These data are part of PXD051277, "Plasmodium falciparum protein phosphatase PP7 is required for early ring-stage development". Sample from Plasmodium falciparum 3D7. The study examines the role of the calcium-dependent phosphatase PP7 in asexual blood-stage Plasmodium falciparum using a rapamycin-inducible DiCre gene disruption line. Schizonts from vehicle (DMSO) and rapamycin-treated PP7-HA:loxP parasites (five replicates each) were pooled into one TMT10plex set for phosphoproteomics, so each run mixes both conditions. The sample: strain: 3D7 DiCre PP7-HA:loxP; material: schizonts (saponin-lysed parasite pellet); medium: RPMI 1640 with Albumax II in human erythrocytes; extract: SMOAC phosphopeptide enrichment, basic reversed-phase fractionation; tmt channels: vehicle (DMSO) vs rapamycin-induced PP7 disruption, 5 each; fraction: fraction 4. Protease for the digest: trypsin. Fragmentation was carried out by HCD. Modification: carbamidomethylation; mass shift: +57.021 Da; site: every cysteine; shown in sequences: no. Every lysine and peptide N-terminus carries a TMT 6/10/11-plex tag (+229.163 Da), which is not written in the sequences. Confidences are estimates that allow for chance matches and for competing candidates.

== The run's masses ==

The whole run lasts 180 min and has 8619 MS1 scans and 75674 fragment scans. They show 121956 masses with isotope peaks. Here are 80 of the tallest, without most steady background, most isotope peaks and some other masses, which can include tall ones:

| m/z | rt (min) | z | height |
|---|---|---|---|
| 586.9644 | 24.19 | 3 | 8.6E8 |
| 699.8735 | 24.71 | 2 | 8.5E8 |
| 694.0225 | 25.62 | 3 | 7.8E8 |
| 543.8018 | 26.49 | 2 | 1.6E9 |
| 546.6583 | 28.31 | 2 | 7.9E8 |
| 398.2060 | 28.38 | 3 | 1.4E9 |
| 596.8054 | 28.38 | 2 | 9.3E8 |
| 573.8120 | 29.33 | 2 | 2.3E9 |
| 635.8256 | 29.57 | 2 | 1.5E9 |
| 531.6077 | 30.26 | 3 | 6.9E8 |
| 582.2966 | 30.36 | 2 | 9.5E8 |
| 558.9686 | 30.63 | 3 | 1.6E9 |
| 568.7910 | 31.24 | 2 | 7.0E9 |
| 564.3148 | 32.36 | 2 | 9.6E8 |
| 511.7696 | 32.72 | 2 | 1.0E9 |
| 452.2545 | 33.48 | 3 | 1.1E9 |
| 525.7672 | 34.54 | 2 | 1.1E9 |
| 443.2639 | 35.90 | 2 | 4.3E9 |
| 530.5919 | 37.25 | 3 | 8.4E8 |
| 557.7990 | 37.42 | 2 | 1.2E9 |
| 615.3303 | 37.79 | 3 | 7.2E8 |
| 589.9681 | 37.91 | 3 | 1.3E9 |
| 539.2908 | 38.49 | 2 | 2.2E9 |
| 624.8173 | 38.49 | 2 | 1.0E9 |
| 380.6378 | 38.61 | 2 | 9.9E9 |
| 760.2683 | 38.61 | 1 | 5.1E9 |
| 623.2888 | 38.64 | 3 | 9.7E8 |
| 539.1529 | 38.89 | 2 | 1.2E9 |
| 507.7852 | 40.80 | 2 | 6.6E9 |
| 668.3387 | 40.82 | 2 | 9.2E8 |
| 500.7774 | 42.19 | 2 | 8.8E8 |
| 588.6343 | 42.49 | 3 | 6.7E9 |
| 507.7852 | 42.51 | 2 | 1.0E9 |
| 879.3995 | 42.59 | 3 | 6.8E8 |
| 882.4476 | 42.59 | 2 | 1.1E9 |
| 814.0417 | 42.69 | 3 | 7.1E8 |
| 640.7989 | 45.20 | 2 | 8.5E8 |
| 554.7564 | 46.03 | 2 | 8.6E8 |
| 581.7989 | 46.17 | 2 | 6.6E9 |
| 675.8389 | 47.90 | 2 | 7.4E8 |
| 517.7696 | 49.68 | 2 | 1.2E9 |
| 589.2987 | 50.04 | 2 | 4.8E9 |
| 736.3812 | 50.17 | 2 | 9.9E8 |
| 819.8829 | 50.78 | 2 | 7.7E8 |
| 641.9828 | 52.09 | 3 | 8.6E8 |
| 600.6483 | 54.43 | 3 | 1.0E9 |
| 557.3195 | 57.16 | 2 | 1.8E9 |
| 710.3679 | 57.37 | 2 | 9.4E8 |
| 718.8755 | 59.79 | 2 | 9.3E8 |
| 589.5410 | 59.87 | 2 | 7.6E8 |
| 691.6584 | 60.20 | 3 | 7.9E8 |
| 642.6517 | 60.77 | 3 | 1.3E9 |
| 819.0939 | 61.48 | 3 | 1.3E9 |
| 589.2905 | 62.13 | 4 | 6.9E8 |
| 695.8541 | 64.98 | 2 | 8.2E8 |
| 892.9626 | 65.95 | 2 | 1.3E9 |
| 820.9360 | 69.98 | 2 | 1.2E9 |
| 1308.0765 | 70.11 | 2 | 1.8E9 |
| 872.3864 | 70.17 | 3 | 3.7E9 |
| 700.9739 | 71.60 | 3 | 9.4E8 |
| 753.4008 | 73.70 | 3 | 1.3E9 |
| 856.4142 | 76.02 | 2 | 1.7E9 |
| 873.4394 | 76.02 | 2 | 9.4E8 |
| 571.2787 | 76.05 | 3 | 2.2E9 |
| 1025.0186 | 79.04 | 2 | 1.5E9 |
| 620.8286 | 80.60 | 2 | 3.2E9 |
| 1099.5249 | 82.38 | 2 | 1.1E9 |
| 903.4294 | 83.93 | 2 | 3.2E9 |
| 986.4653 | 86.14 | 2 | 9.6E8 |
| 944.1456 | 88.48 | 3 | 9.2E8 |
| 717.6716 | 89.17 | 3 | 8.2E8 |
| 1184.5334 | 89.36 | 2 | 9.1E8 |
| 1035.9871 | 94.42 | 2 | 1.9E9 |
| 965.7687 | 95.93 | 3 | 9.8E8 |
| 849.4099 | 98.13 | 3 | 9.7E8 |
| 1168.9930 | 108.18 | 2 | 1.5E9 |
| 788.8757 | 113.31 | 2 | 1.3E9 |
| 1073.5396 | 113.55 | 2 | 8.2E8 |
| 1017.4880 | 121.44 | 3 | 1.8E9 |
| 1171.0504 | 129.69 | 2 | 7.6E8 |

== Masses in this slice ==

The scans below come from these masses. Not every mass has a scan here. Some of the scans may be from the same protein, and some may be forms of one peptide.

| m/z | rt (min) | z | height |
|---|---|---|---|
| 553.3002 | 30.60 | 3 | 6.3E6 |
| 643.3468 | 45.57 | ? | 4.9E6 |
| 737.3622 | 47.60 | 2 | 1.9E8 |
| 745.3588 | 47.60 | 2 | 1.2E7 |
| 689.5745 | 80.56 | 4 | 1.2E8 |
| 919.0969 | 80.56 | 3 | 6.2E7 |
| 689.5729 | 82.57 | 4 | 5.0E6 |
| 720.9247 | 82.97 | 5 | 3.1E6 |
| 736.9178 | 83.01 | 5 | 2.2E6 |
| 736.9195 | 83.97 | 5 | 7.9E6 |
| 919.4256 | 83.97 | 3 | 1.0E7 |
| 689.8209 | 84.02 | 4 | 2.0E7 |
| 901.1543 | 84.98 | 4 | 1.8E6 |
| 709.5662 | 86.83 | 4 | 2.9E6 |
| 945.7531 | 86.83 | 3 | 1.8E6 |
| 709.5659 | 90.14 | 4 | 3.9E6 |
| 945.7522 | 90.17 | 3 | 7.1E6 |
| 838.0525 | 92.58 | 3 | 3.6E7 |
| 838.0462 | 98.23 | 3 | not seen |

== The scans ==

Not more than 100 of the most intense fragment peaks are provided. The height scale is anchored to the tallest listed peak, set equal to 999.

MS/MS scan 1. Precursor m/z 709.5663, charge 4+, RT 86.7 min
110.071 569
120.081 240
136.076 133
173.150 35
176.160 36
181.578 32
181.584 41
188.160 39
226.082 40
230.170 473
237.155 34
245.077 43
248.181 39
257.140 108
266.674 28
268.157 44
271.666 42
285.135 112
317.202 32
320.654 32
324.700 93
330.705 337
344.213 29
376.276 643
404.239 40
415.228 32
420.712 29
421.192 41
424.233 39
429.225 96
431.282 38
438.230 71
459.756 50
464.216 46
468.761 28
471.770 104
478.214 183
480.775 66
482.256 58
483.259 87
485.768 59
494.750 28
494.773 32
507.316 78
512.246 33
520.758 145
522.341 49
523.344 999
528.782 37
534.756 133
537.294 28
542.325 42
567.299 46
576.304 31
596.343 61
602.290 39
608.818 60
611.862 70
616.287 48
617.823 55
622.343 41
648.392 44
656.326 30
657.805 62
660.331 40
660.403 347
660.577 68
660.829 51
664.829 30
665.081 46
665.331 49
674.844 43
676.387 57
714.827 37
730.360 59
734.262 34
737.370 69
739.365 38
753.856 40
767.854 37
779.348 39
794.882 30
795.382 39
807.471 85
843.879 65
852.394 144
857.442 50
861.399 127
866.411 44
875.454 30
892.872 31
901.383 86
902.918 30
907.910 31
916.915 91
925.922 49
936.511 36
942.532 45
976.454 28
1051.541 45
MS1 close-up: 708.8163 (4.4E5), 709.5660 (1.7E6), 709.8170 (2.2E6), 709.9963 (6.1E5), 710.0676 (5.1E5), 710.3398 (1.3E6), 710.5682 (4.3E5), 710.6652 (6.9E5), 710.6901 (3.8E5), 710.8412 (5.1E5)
Sequences that fit:
  SRS(+79.97)SNNIYT(+79.97)NEEDEFHFK | fairly high, 90%
Protein: Novel putative transporter 1, putative (PF3D7_0104800, Q8I291)
Labelled peaks: 376.276 -> y1 +K, 523.344 -> y2 +F, 660.403 -> y3 +H, 330.705 -> y3 2+, 807.471 -> y4 +F, 404.239 -> y4 2+, 936.511 -> y5 +E, 468.761 -> y5 2+, 1051.541 -> y6 +D, 317.202 -> b1 +S, 237.155 -> b2 2+ +R, 320.654 -> b3 2+ +S(+79.97), 421.192 -> b5 2+ +SN, 478.214 -> b6 2+ +N, 534.756 -> b7 2+ +I, 616.287 -> b8 2+ +Y, 459.756 -> y5-H2O 2+, 753.856 -> y10-H3PO4 2+, 542.325 -> b3-H3PO4, 271.666 -> b3-H3PO4 2+, 857.442 -> b6-H3PO4, 429.225 -> b6-H3PO4 2+, 485.768 -> b7-H3PO4 2+, 567.299 -> b8-H3PO4 2+, 657.805 -> b9-H3PO4 2+, 714.827 -> b10-H3PO4 2+, 779.348 -> b11-H3PO4 2+, 901.383 -> b13-H3PO4 2+, 245.077 -> int. ED, 257.140 -> int. FH-CO, 285.135 -> int. FH, 110.071 -> imm(H), 120.081 -> imm(F), 136.076 -> imm(Y), 230.170 -> whole tag

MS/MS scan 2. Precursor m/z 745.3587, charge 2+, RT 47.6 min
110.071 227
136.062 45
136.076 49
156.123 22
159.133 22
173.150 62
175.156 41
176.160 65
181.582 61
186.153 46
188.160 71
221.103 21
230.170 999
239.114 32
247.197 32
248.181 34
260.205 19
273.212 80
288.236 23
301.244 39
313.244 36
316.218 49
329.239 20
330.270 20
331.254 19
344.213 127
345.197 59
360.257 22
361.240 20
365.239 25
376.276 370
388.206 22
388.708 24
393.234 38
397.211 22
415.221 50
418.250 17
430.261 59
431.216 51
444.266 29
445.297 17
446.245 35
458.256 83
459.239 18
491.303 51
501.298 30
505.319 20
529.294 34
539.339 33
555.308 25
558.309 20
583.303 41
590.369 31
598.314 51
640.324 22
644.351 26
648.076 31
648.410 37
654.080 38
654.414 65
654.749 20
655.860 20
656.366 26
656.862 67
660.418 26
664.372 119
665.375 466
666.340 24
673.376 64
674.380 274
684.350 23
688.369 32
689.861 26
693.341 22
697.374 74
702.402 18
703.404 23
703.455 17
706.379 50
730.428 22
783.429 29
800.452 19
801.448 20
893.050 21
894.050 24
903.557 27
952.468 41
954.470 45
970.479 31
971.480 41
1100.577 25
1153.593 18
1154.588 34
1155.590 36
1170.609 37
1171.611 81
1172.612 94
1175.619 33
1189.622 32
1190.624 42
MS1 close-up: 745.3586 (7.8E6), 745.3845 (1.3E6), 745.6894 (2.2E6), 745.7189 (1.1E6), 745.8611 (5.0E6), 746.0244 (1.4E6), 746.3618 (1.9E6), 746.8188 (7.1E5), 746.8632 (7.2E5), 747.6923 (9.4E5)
Sequences that fit:
  NNAS(+79.97)GM(+15.99)VDK | high, 99%
Protein: Novel putative transporter 1, putative (PF3D7_0104800, Q8I291)
Labelled peaks: 376.276 -> y1 +K, 491.303 -> y2 +D, 590.369 -> y3 +V, 344.213 -> b1 +N, 458.256 -> b2 +N, 529.294 -> b3 +A, 730.428 -> y5-CH4SO, 598.314 -> b4-H3PO4, 316.218 -> a1, 430.261 -> a2, 501.298 -> a3, 230.170 -> whole tag

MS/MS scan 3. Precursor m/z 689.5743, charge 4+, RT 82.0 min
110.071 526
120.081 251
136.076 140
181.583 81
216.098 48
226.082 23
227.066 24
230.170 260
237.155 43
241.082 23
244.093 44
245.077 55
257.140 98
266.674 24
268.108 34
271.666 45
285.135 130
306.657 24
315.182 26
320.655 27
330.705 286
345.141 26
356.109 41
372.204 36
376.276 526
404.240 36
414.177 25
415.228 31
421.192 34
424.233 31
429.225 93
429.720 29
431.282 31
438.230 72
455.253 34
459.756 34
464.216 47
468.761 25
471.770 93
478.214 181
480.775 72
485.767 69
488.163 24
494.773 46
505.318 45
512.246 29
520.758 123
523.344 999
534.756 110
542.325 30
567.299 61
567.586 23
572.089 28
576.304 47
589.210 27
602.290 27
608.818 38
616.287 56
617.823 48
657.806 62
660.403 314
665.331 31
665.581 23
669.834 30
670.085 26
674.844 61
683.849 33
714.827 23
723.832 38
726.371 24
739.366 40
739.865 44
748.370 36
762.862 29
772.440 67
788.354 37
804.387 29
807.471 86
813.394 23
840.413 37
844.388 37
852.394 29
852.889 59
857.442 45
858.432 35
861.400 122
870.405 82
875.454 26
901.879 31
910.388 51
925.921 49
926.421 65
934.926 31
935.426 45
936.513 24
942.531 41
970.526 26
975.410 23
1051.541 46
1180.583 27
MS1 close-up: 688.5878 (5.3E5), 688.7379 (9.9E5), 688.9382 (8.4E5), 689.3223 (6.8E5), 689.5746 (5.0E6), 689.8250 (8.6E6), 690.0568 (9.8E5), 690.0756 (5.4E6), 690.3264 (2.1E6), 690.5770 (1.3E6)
Relative to scan 1, this peptide measures about 79.97 Da lighter. The peaks in common include scan 1's y2, y3, y3 2+, y4, y4 2+, y5, y5 2+ and y6.
Sequences that fit:
  SRS(+79.97)SNNIYTNEEDEFHFK | medium, 70%
  S(+79.97)RSSNNIYTNEEDEFHFK | very low, 25%
Localization is not certain.
Protein: Novel putative transporter 1, putative (PF3D7_0104800, Q8I291)
Labelled peaks (first sequence): 376.276 -> y1 +K, 523.344 -> y2 +F, 660.403 -> y3 +H, 330.705 -> y3 2+, 807.471 -> y4 +F, 404.240 -> y4 2+, 936.513 -> y5 +E, 468.761 -> y5 2+, 1051.541 -> y6 +D, 1180.583 -> y7 +E, 762.862 -> y10 2+ +TNE, 844.388 -> y11 2+ +Y, 237.155 -> b2 2+ +SR, 320.655 -> b3 2+ +S(+79.97), 421.192 -> b5 2+ +SN, 478.214 -> b6 2+ +N, 534.756 -> b7 2+ +I, 616.287 -> b8 2+ +Y, 723.832 -> b10 2+ +TN, 788.354 -> b11 2+ +E, 910.388 -> b13 2+ +ED, 459.756 -> y5-H2O 2+, 542.325 -> b3-H3PO4, 271.666 -> b3-H3PO4 2+, 315.182 -> b4-H3PO4 2+, 372.204 -> b5-H3PO4 2+, 857.442 -> b6-H3PO4, 429.225 -> b6-H3PO4 2+, 970.526 -> b7-H3PO4, 485.767 -> b7-H3PO4 2+, 567.299 -> b8-H3PO4 2+, 617.823 -> b9-H3PO4 2+, 657.806 -> b9-H2O 2+, 674.844 -> b10-H3PO4 2+, 714.827 -> b10-H2O 2+, 739.366 -> b11-H3PO4 2+, 861.400 -> b13-H3PO4 2+, 901.879 -> b13-NH3 2+, 925.921 -> b14-H3PO4 2+, 216.098 -> int. TN, 226.082 -> int. NE-H2O, 227.066 -> int. ED-H2O, 244.093 -> int. NE, 245.077 -> int. ED, 257.140 -> int. FH-CO, 285.135 -> int. FH, 345.141 -> int. TNE, 414.177 -> int. EFH, 488.163 -> int. NEED, 110.071 -> imm(H), 120.081 -> imm(F), 136.076 -> imm(Y), 230.170 -> whole tag, 739.865 -> b11-H3PO4 2+ M+1, 926.421 -> b14-H3PO4 2+ M+1

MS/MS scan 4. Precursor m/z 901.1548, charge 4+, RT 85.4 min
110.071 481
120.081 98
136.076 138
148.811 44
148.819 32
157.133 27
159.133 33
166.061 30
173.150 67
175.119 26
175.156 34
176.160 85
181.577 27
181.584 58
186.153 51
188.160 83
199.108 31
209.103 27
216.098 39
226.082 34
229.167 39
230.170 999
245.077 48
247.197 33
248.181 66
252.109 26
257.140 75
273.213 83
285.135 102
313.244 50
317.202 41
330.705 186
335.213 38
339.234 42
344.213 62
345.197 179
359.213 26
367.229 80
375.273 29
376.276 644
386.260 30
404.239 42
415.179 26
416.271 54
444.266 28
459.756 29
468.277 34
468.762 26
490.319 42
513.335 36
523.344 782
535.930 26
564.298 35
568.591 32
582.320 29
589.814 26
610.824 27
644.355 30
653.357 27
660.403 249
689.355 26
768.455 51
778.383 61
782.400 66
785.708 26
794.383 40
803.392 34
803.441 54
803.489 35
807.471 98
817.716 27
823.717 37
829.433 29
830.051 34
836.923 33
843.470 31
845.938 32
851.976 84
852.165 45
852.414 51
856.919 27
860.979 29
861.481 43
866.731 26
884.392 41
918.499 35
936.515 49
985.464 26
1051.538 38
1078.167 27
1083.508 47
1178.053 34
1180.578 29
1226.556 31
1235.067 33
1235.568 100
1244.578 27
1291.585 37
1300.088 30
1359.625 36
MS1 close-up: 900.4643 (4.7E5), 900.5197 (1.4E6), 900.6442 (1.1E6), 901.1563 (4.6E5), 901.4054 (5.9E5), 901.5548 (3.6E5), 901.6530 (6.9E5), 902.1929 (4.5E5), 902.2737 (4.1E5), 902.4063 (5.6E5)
Sequences that fit:
  HTNAEGRS(+79.97)RSS(+79.97)NNIYTNEEDEFHFK isolated at M+1 | very low, 25%
  HTNAEGRS(+79.97)RS(+79.97)SNNIYTNEEDEFHFK isolated at M+1 | very low, 25%
  HTNAEGRS(+79.97)RSSNNIY(+79.97)TNEEDEFHFK isolated at M+1 | very low, 15%
  HTNAEGRS(+79.97)RSSNNIYT(+79.97)NEEDEFHFK isolated at M+1 | very low, 10%
  other | very low, 25%
Localization is not certain.
Protein: Novel putative transporter 1, putative (PF3D7_0104800, Q8I291), if the peptide is right
Labelled peaks (first sequence): 376.276 -> y1 +K, 523.344 -> y2 +F, 660.403 -> y3 +H, 330.705 -> y3 2+, 807.471 -> y4 +F, 404.239 -> y4 2+, 936.515 -> y5 +E, 468.762 -> y5 2+, 1051.538 -> y6 +D, 1180.578 -> y7 +E, 367.229 -> b1 +H, 468.277 -> b2 +T, 582.320 -> b3 +N, 653.357 -> b4 +A, 782.400 -> b5 +E, 918.499 -> y5-H2O, 459.756 -> y5-H2O 2+, 610.824 -> b9-H3PO4 2+, 1226.556 -> b19-H3PO4 2+, 339.234 -> a1, 216.098 -> int. TN, 245.077 -> int. ED, 257.140 -> int. FH-CO, 285.135 -> int. FH, 110.071 -> imm(H), 120.081 -> imm(F), 136.076 -> imm(Y), 230.170 -> whole tag

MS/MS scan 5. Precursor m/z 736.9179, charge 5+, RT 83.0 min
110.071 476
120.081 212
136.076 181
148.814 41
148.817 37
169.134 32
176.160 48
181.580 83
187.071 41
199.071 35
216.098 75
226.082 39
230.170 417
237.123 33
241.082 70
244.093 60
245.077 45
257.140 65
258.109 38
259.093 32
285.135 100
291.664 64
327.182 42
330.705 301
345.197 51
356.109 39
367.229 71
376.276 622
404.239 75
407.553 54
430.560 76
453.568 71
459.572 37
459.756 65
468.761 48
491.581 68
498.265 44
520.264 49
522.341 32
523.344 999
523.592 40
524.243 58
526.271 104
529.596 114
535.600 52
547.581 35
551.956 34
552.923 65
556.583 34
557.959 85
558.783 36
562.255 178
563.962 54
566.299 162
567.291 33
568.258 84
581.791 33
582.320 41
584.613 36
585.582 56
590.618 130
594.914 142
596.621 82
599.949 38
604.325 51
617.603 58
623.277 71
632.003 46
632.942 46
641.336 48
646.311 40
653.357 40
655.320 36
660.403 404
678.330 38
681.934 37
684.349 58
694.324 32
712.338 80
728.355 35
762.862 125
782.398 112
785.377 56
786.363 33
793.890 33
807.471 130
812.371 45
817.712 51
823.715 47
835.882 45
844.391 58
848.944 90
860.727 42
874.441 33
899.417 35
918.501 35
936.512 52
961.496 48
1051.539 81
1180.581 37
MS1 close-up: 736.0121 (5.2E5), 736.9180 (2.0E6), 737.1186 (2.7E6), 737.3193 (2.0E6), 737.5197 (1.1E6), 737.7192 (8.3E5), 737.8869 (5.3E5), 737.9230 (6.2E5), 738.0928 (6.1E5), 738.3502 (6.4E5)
Compared with scan 1, this peptide measures about 845.32 Da heavier. Recurring here: scan 1's y2, y3, y3 2+, y4, y4 2+, y5, y5 2+ and y6.
Sequences that fit:
  HTNAEGRS(+79.97)RS(+79.97)S(+79.97)NNIYTNEEDEFHFK | medium, 65%
  HTNAEGRS(+79.97)RS(+79.97)SNNIY(+79.97)TNEEDEFHFK | very low, 5%
  other | very low, 30%
Localization is not certain.
Protein: Novel putative transporter 1, putative (PF3D7_0104800, Q8I291), if the peptide is right
Labelled peaks (first sequence): 376.276 -> y1 +K, 523.344 -> y2 +F, 660.403 -> y3 +H, 330.705 -> y3 2+, 807.471 -> y4 +F, 404.239 -> y4 2+, 936.512 -> y5 +E, 468.761 -> y5 2+, 1051.539 -> y6 +D, 526.271 -> y6 2+, 1180.581 -> y7 +E, 655.320 -> y8 2+ +E, 712.338 -> y9 2+ +N, 762.862 -> y10 2+ +T, 844.391 -> y11 2+ +Y, 367.229 -> b1 +H, 582.320 -> b3 +TN, 291.664 -> b3 2+, 653.357 -> b4 +A, 327.182 -> b4 2+, 782.398 -> b5 +E, 498.265 -> b7 2+ +GR, 918.501 -> y5-H2O, 459.756 -> y5-H2O 2+, 581.791 -> y7-H2O 2+, 646.311 -> y8-H2O 2+, 835.882 -> y11-NH3 2+, 694.324 -> b10-H3PO4 2+, 187.071 -> int. EG, 216.098 -> int. TN, 226.082 -> int. NE-H2O, 241.082 -> int. EE-H2O, 244.093 -> int. NE, 245.077 -> int. ED, 257.140 -> int. FH-CO, 258.109 -> int. AEG, 259.093 -> int. EE, 285.135 -> int. FH, 110.071 -> imm(H), 120.081 -> imm(F), 136.076 -> imm(Y), 230.170 -> whole tag

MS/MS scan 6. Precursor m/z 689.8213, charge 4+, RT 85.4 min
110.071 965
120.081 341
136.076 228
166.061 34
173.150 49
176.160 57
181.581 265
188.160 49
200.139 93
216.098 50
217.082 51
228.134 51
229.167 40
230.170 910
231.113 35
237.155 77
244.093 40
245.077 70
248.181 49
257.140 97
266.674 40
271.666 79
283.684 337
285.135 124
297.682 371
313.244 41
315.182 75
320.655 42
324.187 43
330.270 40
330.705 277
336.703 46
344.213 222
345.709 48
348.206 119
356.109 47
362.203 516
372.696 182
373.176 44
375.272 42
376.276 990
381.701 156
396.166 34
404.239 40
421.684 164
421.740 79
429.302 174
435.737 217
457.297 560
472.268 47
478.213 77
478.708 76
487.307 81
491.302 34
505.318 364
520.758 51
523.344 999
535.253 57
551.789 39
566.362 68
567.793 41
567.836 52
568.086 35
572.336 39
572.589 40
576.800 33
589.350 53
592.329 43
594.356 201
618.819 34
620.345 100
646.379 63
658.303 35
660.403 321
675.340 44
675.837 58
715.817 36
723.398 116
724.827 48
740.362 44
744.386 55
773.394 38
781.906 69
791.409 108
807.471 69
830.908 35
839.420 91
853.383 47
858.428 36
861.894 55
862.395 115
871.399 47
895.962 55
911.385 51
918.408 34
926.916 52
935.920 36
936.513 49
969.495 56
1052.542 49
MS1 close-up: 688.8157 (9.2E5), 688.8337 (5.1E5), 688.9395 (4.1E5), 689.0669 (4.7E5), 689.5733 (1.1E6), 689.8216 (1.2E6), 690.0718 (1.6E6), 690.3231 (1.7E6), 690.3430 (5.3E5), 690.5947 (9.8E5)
Relative to scan 1, the neutral mass is about 78.98 Da lighter. The peaks in common include that scan's b2 2+, y1, y2, y3, y3 2+, y4, y4 2+ and y5. Moved by the same mass, divided by the ion's charge: that scan's b5 2+ to 381.701.
Sequences that fit:
  SRSSN(+0.98)NIY(+79.97)TNEEDEFHFK | medium, 65%
  other | very low, 35%
Protein: Novel putative transporter 1, putative (PF3D7_0104800, Q8I291), if the peptide is right
Labelled peaks: 376.276 -> y1 +K, 523.344 -> y2 +F, 660.403 -> y3 +H, 330.705 -> y3 2+, 807.471 -> y4 +F, 404.239 -> y4 2+, 936.513 -> y5 +E, 237.155 -> b2 2+ +SR, 324.187 -> b4 2+ +SS, 381.701 -> b5 2+ +N(+0.98), 271.666 -> b3-H2O 2+, 315.182 -> b4-H2O 2+, 744.386 -> b5-H2O, 372.696 -> b5-H2O 2+, 858.428 -> b6-H2O, 658.303 -> b9-H2O 2+, 715.817 -> b10-NH3 2+, 110.071 -> imm(H), 120.081 -> imm(F), 136.076 -> imm(Y), 230.170 -> whole tag

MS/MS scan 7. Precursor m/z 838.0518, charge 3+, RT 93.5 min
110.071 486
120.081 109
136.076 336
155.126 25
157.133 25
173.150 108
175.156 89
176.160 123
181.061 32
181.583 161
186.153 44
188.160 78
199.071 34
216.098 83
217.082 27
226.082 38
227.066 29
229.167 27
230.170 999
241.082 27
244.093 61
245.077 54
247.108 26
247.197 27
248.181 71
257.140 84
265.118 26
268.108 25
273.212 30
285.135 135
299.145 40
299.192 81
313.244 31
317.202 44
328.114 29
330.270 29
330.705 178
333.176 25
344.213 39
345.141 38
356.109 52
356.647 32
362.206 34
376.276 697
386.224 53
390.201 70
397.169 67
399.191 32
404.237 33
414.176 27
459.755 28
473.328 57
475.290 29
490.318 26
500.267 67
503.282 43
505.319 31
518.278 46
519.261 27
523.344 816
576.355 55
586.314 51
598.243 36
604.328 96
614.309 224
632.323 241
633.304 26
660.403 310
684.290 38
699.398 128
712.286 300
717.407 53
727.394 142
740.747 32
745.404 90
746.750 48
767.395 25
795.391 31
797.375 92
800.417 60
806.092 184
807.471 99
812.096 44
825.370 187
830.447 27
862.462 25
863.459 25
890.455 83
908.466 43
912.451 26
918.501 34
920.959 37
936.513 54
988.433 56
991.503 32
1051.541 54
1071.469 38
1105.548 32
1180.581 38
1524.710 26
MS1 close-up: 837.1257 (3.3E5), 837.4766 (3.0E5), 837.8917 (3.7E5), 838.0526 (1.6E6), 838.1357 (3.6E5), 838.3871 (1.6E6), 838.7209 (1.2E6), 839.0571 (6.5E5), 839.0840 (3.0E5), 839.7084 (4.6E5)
Relative to scan 1, the neutral mass is about 323.10 Da lighter. Recurring here: scan 1's y1, y2, y3, y3 2+, y4, y4 2+, y5 and y6.
Sequences that fit:
  SS(+79.97)NNIYTNEEDEFHFK | low, 50%
  S(+79.97)SNNIYTNEEDEFHFK | low, 50%
Localization is not certain.
Protein: Novel putative transporter 1, putative (PF3D7_0104800, Q8I291)
Labelled peaks (first sequence): 376.276 -> y1 +K, 523.344 -> y2 +F, 660.403 -> y3 +H, 330.705 -> y3 2+, 807.471 -> y4 +F, 404.237 -> y4 2+, 936.513 -> y5 +E, 1051.541 -> y6 +D, 1180.581 -> y7 +E, 1524.710 -> y10 +TNE, 317.202 -> b1 +S, 598.243 -> b3 +S(+79.97)N, 712.286 -> b4 +N, 825.370 -> b5 +I, 988.433 -> b6 +Y, 918.501 -> y5-H2O, 459.755 -> y5-H2O 2+, 386.224 -> b2-H3PO4, 500.267 -> b3-H3PO4, 614.309 -> b4-H3PO4, 727.394 -> b5-H3PO4, 890.455 -> b6-H3PO4, 991.503 -> b7-H3PO4, 1071.469 -> b7-H2O, 1105.548 -> b8-H3PO4, 684.290 -> a4, 797.375 -> a5, 216.098 -> int. TN, 217.082 -> int. ED-CO, 226.082 -> int. NE-H2O, 227.066 -> int. ED-H2O, 244.093 -> int. NE, 245.077 -> int. ED, 247.108 -> int. YT-H2O, 257.140 -> int. FH-CO, 265.118 -> int. YT, 285.135 -> int. FH, 345.141 -> int. TNE, 414.176 -> int. EFH, 110.071 -> imm(H), 120.081 -> imm(F), 136.076 -> imm(Y), 230.170 -> whole tag

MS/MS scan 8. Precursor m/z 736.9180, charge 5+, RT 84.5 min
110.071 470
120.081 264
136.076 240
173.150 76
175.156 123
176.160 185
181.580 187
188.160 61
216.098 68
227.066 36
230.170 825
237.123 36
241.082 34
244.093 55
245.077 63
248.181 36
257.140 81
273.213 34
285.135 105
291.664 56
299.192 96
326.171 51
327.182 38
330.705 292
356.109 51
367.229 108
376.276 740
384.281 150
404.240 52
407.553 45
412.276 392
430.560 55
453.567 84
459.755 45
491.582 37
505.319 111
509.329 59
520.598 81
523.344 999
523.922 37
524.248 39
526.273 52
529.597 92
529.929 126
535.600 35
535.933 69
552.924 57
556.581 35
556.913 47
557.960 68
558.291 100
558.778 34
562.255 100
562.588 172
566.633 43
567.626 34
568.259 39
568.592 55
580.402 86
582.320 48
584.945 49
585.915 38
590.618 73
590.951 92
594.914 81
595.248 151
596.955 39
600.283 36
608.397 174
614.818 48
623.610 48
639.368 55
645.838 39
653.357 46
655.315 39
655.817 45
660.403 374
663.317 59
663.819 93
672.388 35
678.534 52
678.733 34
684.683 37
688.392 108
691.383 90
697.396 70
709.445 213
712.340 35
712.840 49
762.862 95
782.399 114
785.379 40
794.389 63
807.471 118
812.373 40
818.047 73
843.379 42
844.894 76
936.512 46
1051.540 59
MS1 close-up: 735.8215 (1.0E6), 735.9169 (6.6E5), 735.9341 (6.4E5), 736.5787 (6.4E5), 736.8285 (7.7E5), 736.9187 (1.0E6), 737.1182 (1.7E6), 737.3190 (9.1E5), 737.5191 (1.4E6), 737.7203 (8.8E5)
Sequences that fit:
  HTNAEGRS(+79.97)RS(+79.97)S(+79.97)NNIYTNEEDEFHFK | low, 40%
  HTNAEGRSRS(+79.97)S(+79.97)NNIY(+79.97)TNEEDEFHFK | very low, 10%
  HTNAEGRS(+79.97)RS(+79.97)SNNIY(+79.97)TNEEDEFHFK | very low, 10%
  HTNAEGRS(+79.97)RSS(+79.97)NNIY(+79.97)TNEEDEFHFK | very low, 10%
  other | very low, 30%
Localization is not certain.
Protein: Novel putative transporter 1, putative (PF3D7_0104800, Q8I291), if the peptide is right
Labelled peaks (first sequence): 376.276 -> y1 +K, 523.344 -> y2 +F, 660.403 -> y3 +H, 330.705 -> y3 2+, 807.471 -> y4 +F, 404.240 -> y4 2+, 936.512 -> y5 +E, 1051.540 -> y6 +D, 526.273 -> y6 2+, 655.315 -> y8 2+ +EE, 712.340 -> y9 2+ +N, 762.862 -> y10 2+ +T, 367.229 -> b1 +H, 582.320 -> b3 +TN, 291.664 -> b3 2+, 653.357 -> b4 +A, 327.182 -> b4 2+, 782.399 -> b5 +E, 459.755 -> y5-H2O 2+, 110.071 -> imm(H), 120.081 -> imm(F), 136.076 -> imm(Y), 230.170 -> whole tag, 655.817 -> y8 2+ M+1, 712.840 -> y9 2+ M+1

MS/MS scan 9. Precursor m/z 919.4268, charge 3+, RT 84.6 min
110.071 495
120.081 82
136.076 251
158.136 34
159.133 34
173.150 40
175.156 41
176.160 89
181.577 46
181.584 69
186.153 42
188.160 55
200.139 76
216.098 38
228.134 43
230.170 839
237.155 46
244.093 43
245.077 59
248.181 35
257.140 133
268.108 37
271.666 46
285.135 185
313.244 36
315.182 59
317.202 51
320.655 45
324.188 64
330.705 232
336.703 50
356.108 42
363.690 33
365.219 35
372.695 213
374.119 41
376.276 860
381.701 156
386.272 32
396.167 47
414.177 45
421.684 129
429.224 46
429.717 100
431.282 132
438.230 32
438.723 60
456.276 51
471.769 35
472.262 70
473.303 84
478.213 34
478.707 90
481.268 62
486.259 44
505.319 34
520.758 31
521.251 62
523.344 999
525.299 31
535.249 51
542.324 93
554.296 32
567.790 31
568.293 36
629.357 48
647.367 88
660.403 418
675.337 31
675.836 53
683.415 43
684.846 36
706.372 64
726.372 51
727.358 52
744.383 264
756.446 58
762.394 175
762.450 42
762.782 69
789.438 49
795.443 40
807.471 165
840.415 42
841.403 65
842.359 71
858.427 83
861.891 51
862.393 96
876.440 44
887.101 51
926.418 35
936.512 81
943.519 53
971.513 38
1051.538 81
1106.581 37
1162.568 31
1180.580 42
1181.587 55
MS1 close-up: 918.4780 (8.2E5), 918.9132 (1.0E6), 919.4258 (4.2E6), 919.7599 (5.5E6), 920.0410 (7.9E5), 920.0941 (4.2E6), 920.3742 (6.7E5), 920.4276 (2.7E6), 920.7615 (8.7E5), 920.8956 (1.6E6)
Compared with scan 1, the neutral mass is about 78.98 Da lighter. The peaks in common include that scan's b2 2+, y1, y2, y3, y3 2+, y4, y5 and y6. Moved by the same mass, divided by the ion's charge: that scan's b5 2+ to 381.701, b6 2+ to 438.723.
Sequences that fit:
  SRSSN(+0.98)NIY(+79.97)TNEEDEFHFK | fairly high, 90%
Protein: Novel putative transporter 1, putative (PF3D7_0104800, Q8I291)
Labelled peaks: 376.276 -> y1 +K, 523.344 -> y2 +F, 660.403 -> y3 +H, 330.705 -> y3 2+, 807.471 -> y4 +F, 936.512 -> y5 +E, 1051.538 -> y6 +D, 1180.580 -> y7 +E, 317.202 -> b1 +S, 473.303 -> b2 +R, 237.155 -> b2 2+, 647.367 -> b4 +SS, 324.188 -> b4 2+, 762.394 -> b5 +N(+0.98), 381.701 -> b5 2+, 876.440 -> b6 +N, 438.723 -> b6 2+, 1162.568 -> y7-H2O, 456.276 -> b2-NH3, 542.324 -> b3-H2O, 271.666 -> b3-H2O 2+, 629.357 -> b4-H2O, 315.182 -> b4-H2O 2+, 744.383 -> b5-H2O, 372.695 -> b5-H2O 2+, 858.427 -> b6-H2O, 429.717 -> b6-H2O 2+, 971.513 -> b7-H2O, 486.259 -> b7-H2O 2+, 200.139 -> int. NI-CO, 216.098 -> int. TN, 228.134 -> int. NI, 244.093 -> int. NE, 245.077 -> int. ED, 257.140 -> int. FH-CO, 285.135 -> int. FH, 356.108 -> int. EED-H2O, 374.119 -> int. EED, 396.167 -> int. EFH-H2O, 414.177 -> int. EFH, 110.071 -> imm(H), 120.081 -> imm(F), 136.076 -> imm(Y), 230.170 -> whole tag, 1181.587 -> y7 M+1

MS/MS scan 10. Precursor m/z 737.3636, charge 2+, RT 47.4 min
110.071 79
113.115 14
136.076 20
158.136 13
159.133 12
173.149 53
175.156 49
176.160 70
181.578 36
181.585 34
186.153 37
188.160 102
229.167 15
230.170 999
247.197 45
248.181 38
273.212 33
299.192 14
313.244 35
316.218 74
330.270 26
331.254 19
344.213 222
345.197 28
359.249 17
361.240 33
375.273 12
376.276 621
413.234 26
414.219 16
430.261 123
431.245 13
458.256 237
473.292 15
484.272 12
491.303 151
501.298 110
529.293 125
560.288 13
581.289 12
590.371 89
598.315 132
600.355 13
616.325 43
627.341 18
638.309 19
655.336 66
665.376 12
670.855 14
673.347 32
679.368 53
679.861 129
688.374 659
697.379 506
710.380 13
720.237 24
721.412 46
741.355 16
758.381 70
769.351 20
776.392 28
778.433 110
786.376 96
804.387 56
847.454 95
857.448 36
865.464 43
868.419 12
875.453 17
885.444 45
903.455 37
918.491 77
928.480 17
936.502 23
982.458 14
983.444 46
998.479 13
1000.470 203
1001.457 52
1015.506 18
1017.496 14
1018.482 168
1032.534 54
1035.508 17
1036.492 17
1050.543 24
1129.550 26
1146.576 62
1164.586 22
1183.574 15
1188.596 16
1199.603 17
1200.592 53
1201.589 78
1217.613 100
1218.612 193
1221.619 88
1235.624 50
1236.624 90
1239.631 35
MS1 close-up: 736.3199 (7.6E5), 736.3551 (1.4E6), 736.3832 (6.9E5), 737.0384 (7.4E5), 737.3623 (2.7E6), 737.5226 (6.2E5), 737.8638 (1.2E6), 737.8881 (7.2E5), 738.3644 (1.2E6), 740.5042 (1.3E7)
Against scan 2, the neutral mass is about 15.99 Da lighter. The peaks in common include scan 2's b1, b2, b3, y1, y2 and y3.
Sequences that fit:
  NNAS(+79.97)GMVDK | high, 99%
Protein: Novel putative transporter 1, putative (PF3D7_0104800, Q8I291)
Labelled peaks: 376.276 -> y1 +K, 491.303 -> y2 +D, 590.371 -> y3 +V, 721.412 -> y4 +M, 778.433 -> y5 +G, 344.213 -> b1 +N, 458.256 -> b2 +N, 529.293 -> b3 +A, 359.249 -> y1-NH3, 473.292 -> y2-H2O, 847.454 -> y6-H3PO4, 918.491 -> y7-H3PO4, 1032.534 -> y8-H3PO4, 598.315 -> b4-H3PO4, 655.336 -> b5-H3PO4, 786.376 -> b6-H3PO4, 885.444 -> b7-H3PO4, 1000.470 -> b8-H3PO4, 316.218 -> a1, 430.261 -> a2, 501.298 -> a3, 688.374 -> parent-H3PO4 2+, 230.170 -> whole tag

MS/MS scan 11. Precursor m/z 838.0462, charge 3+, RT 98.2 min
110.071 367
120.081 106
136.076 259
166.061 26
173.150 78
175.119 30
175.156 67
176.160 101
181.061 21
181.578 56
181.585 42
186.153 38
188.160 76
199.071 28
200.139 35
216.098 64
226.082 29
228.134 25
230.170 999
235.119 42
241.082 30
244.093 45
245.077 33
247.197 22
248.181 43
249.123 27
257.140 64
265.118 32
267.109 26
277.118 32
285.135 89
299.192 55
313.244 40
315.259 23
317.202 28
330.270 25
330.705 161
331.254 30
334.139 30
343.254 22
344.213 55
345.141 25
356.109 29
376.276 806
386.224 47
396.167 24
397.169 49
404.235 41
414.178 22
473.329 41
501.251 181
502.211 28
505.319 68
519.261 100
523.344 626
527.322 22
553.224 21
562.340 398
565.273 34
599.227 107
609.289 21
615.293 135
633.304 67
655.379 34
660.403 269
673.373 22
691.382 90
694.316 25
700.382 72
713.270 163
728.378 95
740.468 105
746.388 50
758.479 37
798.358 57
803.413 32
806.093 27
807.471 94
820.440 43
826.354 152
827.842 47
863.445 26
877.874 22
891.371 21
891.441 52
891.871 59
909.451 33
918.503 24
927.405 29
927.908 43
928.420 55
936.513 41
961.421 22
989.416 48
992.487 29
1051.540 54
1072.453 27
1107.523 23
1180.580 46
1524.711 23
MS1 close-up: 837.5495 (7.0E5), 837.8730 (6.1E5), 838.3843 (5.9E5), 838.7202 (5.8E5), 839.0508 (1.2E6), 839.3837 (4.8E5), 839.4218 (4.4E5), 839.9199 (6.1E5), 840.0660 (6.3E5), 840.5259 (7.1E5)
Against scan 1, this peptide measures about 323.12 Da lighter. The peaks in common include scan 1's b1, y1, y2, y3, y3 2+, y4, y5 and y6.
Sequences that fit:
  SSNNIY(+79.97)TNEEDEFHFK | medium, 70%
  SSNNIYT(+79.97)NEEDEFHFK | very low, 20%
Localization is not certain.
Protein: Novel putative transporter 1, putative (PF3D7_0104800, Q8I291)
Labelled peaks (first sequence): 376.276 -> y1 +K, 523.344 -> y2 +F, 660.403 -> y3 +H, 330.705 -> y3 2+, 807.471 -> y4 +F, 936.513 -> y5 +E, 1051.540 -> y6 +D, 1180.580 -> y7 +E, 1524.711 -> y10 +TNE, 317.202 -> b1 +S, 404.235 -> b2 +S, 918.503 -> y5-H2O, 386.224 -> b2-H2O, 501.251 -> b3-NH3, 615.293 -> b4-NH3, 728.378 -> b5-NH3, 1072.453 -> b7-NH3, 200.139 -> int. NI-CO, 216.098 -> int. TN, 226.082 -> int. NE-H2O, 228.134 -> int. NI, 244.093 -> int. NE, 245.077 -> int. ED, 249.123 -> int. EF-CO, 257.140 -> int. FH-CO, 277.118 -> int. EF, 285.135 -> int. FH, 345.141 -> int. TNE, 396.167 -> int. EFH-H2O, 414.178 -> int. EFH, 110.071 -> imm(H), 120.081 -> imm(F), 136.076 -> imm(Y), 230.170 -> whole tag

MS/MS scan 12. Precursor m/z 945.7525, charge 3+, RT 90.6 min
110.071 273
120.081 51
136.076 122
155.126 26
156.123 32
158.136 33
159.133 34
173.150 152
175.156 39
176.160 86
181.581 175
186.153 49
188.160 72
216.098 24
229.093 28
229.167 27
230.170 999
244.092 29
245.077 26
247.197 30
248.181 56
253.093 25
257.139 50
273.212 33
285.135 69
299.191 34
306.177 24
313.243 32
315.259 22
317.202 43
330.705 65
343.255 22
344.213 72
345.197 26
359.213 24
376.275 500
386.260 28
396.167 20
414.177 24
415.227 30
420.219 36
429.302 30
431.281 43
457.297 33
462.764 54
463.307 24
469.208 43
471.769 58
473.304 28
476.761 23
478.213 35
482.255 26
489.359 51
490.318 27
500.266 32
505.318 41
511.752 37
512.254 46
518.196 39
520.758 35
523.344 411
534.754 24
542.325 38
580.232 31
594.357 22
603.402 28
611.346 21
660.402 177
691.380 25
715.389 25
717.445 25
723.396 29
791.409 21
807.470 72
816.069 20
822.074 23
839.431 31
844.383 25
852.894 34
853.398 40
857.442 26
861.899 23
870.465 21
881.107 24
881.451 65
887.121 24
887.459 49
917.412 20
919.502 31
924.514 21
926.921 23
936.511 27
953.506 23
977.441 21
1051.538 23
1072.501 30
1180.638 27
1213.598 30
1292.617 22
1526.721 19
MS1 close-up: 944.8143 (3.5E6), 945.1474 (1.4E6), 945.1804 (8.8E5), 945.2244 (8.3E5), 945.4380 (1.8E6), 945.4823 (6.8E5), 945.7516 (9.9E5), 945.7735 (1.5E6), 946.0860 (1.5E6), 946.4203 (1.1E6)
Sequences that fit:
  SRS(+79.97)SNNIY(+79.97)TNEEDEFHFK | low, 45%
  SRSS(+79.97)NNIY(+79.97)TNEEDEFHFK | very low, 20%
  SRS(+79.97)SNNIYT(+79.97)NEEDEFHFK | very low, 15%
  SRS(+79.97)S(+79.97)NNIYTNEEDEFHFK | very low, 10%
Localization is not certain.
Protein: Novel putative transporter 1, putative (PF3D7_0104800, Q8I291)
Labelled peaks (first sequence): 376.275 -> y1 +K, 523.344 -> y2 +F, 660.402 -> y3 +H, 330.705 -> y3 2+, 807.470 -> y4 +F, 936.511 -> y5 +E, 1051.538 -> y6 +D, 317.202 -> b1 +S, 473.304 -> b2 +R, 478.213 -> b6 2+, 534.754 -> b7 2+ +I, 542.325 -> b3-H3PO4, 857.442 -> b6-H3PO4, 469.208 -> b6-H2O 2+, 396.167 -> int. EFH-H2O, 414.177 -> int. EFH, 110.071 -> imm(H), 120.081 -> imm(F), 136.076 -> imm(Y), 230.170 -> whole tag

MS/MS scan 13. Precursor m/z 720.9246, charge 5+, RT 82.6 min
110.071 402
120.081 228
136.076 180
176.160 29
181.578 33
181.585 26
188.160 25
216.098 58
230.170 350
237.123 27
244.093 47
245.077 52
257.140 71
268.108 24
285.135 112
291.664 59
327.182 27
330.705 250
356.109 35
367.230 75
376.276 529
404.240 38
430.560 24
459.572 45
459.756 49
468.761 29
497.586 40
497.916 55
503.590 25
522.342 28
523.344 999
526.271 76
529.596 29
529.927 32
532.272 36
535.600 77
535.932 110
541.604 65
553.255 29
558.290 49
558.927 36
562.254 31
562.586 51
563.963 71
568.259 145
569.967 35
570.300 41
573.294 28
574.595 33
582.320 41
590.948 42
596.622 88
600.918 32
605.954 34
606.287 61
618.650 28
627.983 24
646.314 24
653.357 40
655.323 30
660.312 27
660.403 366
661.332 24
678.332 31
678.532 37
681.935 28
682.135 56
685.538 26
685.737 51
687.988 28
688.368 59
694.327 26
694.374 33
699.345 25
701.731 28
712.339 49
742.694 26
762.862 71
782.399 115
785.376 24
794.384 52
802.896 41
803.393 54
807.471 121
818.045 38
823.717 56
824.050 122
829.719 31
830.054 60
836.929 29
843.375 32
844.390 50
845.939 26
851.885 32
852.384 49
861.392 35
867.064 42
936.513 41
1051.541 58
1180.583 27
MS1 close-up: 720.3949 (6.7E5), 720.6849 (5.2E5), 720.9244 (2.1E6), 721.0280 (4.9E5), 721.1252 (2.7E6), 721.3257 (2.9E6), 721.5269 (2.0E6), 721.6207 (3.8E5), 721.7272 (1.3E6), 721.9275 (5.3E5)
Compared with scan 1, the neutral mass is about 765.35 Da heavier. The peaks in common include scan 1's y2, y3, y3 2+, y4, y4 2+, y5, y5 2+ and y6.
Sequences that fit:
  HTNAEGRS(+79.97)RS(+79.97)SNNIYTNEEDEFHFK | low, 60%
  HTNAEGRSRS(+79.97)S(+79.97)NNIYTNEEDEFHFK | very low, 20%
  HTNAEGRS(+79.97)RSS(+79.97)NNIYTNEEDEFHFK | very low, 15%
Localization is not certain.
Protein: Novel putative transporter 1, putative (PF3D7_0104800, Q8I291)
Labelled peaks (first sequence): 376.276 -> y1 +K, 523.344 -> y2 +F, 660.403 -> y3 +H, 330.705 -> y3 2+, 807.471 -> y4 +F, 404.240 -> y4 2+, 936.513 -> y5 +E, 468.761 -> y5 2+, 1051.541 -> y6 +D, 526.271 -> y6 2+, 1180.583 -> y7 +E, 655.323 -> y8 2+ +E, 712.339 -> y9 2+ +N, 762.862 -> y10 2+ +T, 844.390 -> y11 2+ +Y, 367.230 -> b1 +H, 582.320 -> b3 +TN, 291.664 -> b3 2+, 653.357 -> b4 +A, 327.182 -> b4 2+, 782.399 -> b5 +E, 600.918 -> b13 3+, 459.756 -> y5-H2O 2+, 646.314 -> y8-H2O 2+, 694.327 -> b10-H3PO4 2+, 851.885 -> b13-H3PO4 2+, 216.098 -> int. TN, 244.093 -> int. NE, 245.077 -> int. ED, 257.140 -> int. FH-CO, 285.135 -> int. FH, 110.071 -> imm(H), 120.081 -> imm(F), 136.076 -> imm(Y), 230.170 -> whole tag, 852.384 -> b13-H3PO4 2+ M+1

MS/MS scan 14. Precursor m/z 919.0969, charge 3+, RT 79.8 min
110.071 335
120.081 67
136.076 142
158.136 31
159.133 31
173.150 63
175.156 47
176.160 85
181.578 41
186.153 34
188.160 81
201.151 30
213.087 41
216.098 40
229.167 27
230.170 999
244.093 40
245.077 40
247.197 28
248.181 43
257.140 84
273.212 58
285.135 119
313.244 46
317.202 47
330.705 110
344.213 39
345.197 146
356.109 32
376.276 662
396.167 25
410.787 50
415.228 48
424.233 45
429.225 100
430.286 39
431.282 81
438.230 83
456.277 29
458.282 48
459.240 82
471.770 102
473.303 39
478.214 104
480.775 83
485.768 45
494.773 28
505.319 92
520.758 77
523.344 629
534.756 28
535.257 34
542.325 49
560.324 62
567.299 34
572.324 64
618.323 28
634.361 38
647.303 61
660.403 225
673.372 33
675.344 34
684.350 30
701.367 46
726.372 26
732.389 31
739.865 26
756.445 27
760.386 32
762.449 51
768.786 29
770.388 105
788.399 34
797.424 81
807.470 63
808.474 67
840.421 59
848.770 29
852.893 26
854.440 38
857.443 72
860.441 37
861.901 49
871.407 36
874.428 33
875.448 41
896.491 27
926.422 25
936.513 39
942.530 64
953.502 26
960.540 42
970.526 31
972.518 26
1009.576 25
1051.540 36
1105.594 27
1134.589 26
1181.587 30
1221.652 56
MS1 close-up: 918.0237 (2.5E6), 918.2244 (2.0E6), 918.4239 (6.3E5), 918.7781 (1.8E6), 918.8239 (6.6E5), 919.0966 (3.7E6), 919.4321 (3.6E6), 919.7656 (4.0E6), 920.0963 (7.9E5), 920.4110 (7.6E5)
Relative to scan 1, the neutral mass is about 79.97 Da lighter. The peaks in common include that scan's b7 2+, y1, y2, y3, y3 2+, y4, y5 and y6.
Sequences that fit:
  SRS(+79.97)SNNIYTNEEDEFHFK | medium, 75%
  SRSS(+79.97)NNIYTNEEDEFHFK | very low, 25%
Localization is not certain.
Protein: Novel putative transporter 1, putative (PF3D7_0104800, Q8I291)
Labelled peaks (first sequence): 376.276 -> y1 +K, 523.344 -> y2 +F, 660.403 -> y3 +H, 330.705 -> y3 2+, 807.470 -> y4 +F, 936.513 -> y5 +E, 1051.540 -> y6 +D, 317.202 -> b1 +S, 473.303 -> b2 +R, 478.214 -> b6 2+, 534.756 -> b7 2+ +I, 456.277 -> b2-NH3, 542.325 -> b3-H3PO4, 857.443 -> b6-H3PO4, 429.225 -> b6-H3PO4 2+, 970.526 -> b7-H3PO4, 485.768 -> b7-H3PO4 2+, 567.299 -> b8-H3PO4 2+, 110.071 -> imm(H), 120.081 -> imm(F), 136.076 -> imm(Y), 230.170 -> whole tag, 535.257 -> b7 2+ M+1

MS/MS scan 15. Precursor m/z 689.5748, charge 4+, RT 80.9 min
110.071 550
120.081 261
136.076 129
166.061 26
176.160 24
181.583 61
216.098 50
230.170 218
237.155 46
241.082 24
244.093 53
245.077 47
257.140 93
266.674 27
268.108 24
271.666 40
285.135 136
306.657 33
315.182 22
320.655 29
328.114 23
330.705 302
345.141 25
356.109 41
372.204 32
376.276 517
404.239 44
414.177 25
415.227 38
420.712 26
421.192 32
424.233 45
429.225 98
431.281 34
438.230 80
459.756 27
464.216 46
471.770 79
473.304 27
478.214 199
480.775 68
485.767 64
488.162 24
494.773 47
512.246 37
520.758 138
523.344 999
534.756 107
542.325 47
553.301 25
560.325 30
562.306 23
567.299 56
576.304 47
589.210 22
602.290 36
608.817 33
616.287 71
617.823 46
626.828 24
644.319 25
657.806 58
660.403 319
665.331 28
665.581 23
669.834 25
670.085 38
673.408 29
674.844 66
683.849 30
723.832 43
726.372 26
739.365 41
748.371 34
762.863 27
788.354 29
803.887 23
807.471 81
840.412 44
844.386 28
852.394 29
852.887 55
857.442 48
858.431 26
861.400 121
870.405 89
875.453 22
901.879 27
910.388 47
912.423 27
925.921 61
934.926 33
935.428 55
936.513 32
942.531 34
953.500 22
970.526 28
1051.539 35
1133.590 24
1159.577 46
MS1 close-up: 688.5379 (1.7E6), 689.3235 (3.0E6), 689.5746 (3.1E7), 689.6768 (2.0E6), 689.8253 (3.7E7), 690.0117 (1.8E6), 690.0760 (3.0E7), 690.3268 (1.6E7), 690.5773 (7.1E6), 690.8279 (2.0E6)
Against scan 1, the neutral mass is about 79.97 Da lighter. The peaks in common include scan 1's y1, y2, y3, y3 2+, y4, y4 2+, y5 and y6.
Sequences that fit:
  SRS(+79.97)SNNIYTNEEDEFHFK | fairly high, 90%
Protein: Novel putative transporter 1, putative (PF3D7_0104800, Q8I291)
Labelled peaks: 376.276 -> y1 +K, 523.344 -> y2 +F, 660.403 -> y3 +H, 330.705 -> y3 2+, 807.471 -> y4 +F, 404.239 -> y4 2+, 936.513 -> y5 +E, 1051.539 -> y6 +D, 762.863 -> y10 2+, 844.386 -> y11 2+ +Y, 473.304 -> b2 +SR, 237.155 -> b2 2+, 320.655 -> b3 2+ +S(+79.97), 421.192 -> b5 2+ +SN, 478.214 -> b6 2+ +N, 534.756 -> b7 2+ +I, 616.287 -> b8 2+ +Y, 723.832 -> b10 2+ +TN, 788.354 -> b11 2+ +E, 910.388 -> b13 2+ +ED, 459.756 -> y5-H2O 2+, 542.325 -> b3-H3PO4, 271.666 -> b3-H3PO4 2+, 315.182 -> b4-H3PO4 2+, 372.204 -> b5-H3PO4 2+, 857.442 -> b6-H3PO4, 429.225 -> b6-H3PO4 2+, 970.526 -> b7-H3PO4, 485.767 -> b7-H3PO4 2+, 1133.590 -> b8-H3PO4, 567.299 -> b8-H3PO4 2+, 617.823 -> b9-H3PO4 2+, 657.806 -> b9-H2O 2+, 674.844 -> b10-H3PO4 2+, 739.365 -> b11-H3PO4 2+, 803.887 -> b12-H3PO4 2+, 861.400 -> b13-H3PO4 2+, 901.879 -> b13-NH3 2+, 925.921 -> b14-H3PO4 2+, 216.098 -> int. TN, 244.093 -> int. NE, 245.077 -> int. ED, 257.140 -> int. FH-CO, 285.135 -> int. FH, 345.141 -> int. TNE, 414.177 -> int. EFH, 488.162 -> int. NEED, 110.071 -> imm(H), 120.081 -> imm(F), 136.076 -> imm(Y), 230.170 -> whole tag

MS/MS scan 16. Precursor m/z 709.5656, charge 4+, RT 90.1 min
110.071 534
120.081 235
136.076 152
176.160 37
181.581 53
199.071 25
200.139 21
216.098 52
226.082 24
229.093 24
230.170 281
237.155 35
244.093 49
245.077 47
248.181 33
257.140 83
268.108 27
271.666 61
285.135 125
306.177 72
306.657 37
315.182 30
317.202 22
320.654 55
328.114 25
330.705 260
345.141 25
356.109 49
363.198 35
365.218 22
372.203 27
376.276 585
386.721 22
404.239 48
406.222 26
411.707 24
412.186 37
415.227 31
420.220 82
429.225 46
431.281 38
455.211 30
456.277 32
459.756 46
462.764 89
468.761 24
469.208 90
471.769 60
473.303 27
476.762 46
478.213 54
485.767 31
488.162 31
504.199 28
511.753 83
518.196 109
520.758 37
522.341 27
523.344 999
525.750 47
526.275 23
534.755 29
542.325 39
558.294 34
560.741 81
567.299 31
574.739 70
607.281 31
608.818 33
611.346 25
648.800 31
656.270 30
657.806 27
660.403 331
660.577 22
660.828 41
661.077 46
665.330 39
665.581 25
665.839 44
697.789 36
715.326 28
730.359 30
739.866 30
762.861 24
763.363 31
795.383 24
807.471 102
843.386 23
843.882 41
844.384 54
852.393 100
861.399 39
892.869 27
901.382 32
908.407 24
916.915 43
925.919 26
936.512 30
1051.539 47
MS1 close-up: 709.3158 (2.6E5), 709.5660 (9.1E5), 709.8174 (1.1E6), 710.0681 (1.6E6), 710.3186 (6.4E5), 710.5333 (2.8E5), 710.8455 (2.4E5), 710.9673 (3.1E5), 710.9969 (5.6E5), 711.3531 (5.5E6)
The same precursor as scan 1, but 3 min later. A modification may sit on another residue here, which would move the fragments between the two sites. The peaks in common include that scan's y2, y3, y3 2+, y4, y4 2+, y5, y5 2+ and y6.
Sequences that fit:
  SRS(+79.97)S(+79.97)NNIYTNEEDEFHFK | low, 60%
  SRS(+79.97)SNNIY(+79.97)TNEEDEFHFK | very low, 35%
Localization is not certain.
Protein: Novel putative transporter 1, putative (PF3D7_0104800, Q8I291)
Labelled peaks (first sequence): 376.276 -> y1 +K, 523.344 -> y2 +F, 660.403 -> y3 +H, 330.705 -> y3 2+, 807.471 -> y4 +F, 404.239 -> y4 2+, 936.512 -> y5 +E, 468.761 -> y5 2+, 1051.539 -> y6 +D, 526.275 -> y6 2+, 762.861 -> y10 2+, 317.202 -> b1 +S, 473.303 -> b2 +R, 237.155 -> b2 2+, 320.654 -> b3 2+ +S(+79.97), 518.196 -> b6 2+ +S(+79.97)NN, 574.739 -> b7 2+ +I, 656.270 -> b8 2+ +Y, 459.756 -> y5-H2O 2+, 456.277 -> b2-NH3, 542.325 -> b3-H3PO4, 271.666 -> b3-H3PO4 2+, 412.186 -> b5-H3PO4 2+, 469.208 -> b6-H3PO4 2+, 525.750 -> b7-H3PO4 2+, 607.281 -> b8-H3PO4 2+, 657.806 -> b9-H3PO4 2+, 697.789 -> b9-H2O 2+, 901.382 -> b13-H3PO4 2+, 216.098 -> int. TN, 226.082 -> int. NE-H2O, 229.093 -> int. NN, 244.093 -> int. NE, 245.077 -> int. ED, 257.140 -> int. FH-CO, 285.135 -> int. FH, 345.141 -> int. TNE, 488.162 -> int. NEED, 110.071 -> imm(H), 120.081 -> imm(F), 136.076 -> imm(Y), 230.170 -> whole tag, 763.363 -> y10 2+ M+1

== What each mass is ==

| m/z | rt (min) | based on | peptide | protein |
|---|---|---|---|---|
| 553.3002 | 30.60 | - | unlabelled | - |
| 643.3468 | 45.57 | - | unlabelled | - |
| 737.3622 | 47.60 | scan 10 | NNAS(+79.97)GMVDK | Novel putative transporter 1, putative (Q8I291) |
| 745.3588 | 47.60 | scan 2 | NNAS(+79.97)GM(+15.99)VDK | Novel putative transporter 1, putative (Q8I291) |
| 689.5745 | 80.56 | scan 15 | SRS(+79.97)SNNIYTNEEDEFHFK | Novel putative transporter 1, putative (Q8I291) |
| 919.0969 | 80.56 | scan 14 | SRS(+79.97)SNNIYTNEEDEFHFK (site uncertain) | Novel putative transporter 1, putative (Q8I291) |
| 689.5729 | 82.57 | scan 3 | SRS(+79.97)SNNIYTNEEDEFHFK (site uncertain) | Novel putative transporter 1, putative (Q8I291) |
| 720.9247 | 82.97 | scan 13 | HTNAEGRS(+79.97)RS(+79.97)SNNIYTNEEDEFHFK (site uncertain) | Novel putative transporter 1, putative (Q8I291) |
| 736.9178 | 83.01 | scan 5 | HTNAEGRS(+79.97)RS(+79.97)S(+79.97)NNIYTNEEDEFHFK (uncertain) | Novel putative transporter 1, putative (Q8I291), if the peptide is right |
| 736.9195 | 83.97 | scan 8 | HTNAEGRS(+79.97)RS(+79.97)S(+79.97)NNIYTNEEDEFHFK (only a guess) | Novel putative transporter 1, putative (Q8I291), if the peptide is right |
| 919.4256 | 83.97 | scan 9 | SRSSN(+0.98)NIY(+79.97)TNEEDEFHFK | Novel putative transporter 1, putative (Q8I291) |
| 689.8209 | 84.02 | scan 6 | SRSSN(+0.98)NIY(+79.97)TNEEDEFHFK (uncertain) | Novel putative transporter 1, putative (Q8I291), if the peptide is right |
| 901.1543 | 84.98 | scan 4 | HTNAEGRS(+79.97)RSS(+79.97)NNIYTNEEDEFHFK isolated at M+1 (only a guess) | Novel putative transporter 1, putative (Q8I291), if the peptide is right |
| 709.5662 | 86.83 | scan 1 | SRS(+79.97)SNNIYT(+79.97)NEEDEFHFK | Novel putative transporter 1, putative (Q8I291) |
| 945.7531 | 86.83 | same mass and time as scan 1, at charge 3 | SRS(+79.97)SNNIYT(+79.97)NEEDEFHFK | Novel putative transporter 1, putative (Q8I291) |
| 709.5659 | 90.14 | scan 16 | SRS(+79.97)S(+79.97)NNIYTNEEDEFHFK (site uncertain) | Novel putative transporter 1, putative (Q8I291) |
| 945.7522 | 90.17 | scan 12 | SRS(+79.97)SNNIY(+79.97)TNEEDEFHFK (site uncertain) | Novel putative transporter 1, putative (Q8I291) |
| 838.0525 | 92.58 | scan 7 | SS(+79.97)NNIYTNEEDEFHFK (site uncertain) | Novel putative transporter 1, putative (Q8I291) |
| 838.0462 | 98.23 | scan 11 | SSNNIY(+79.97)TNEEDEFHFK (site uncertain) | Novel putative transporter 1, putative (Q8I291) |

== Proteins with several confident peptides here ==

- Scans 1, 2, 3, 7, 9, 10, 11, 12, 13, 14, 15 and 16: 4 peptides of Novel putative transporter 1, putative (PF3D7_0104800, Q8I291). These scans cover residues 252-285 of its 577 residues. Scans 4, 5, 6 and 8 may belong here too.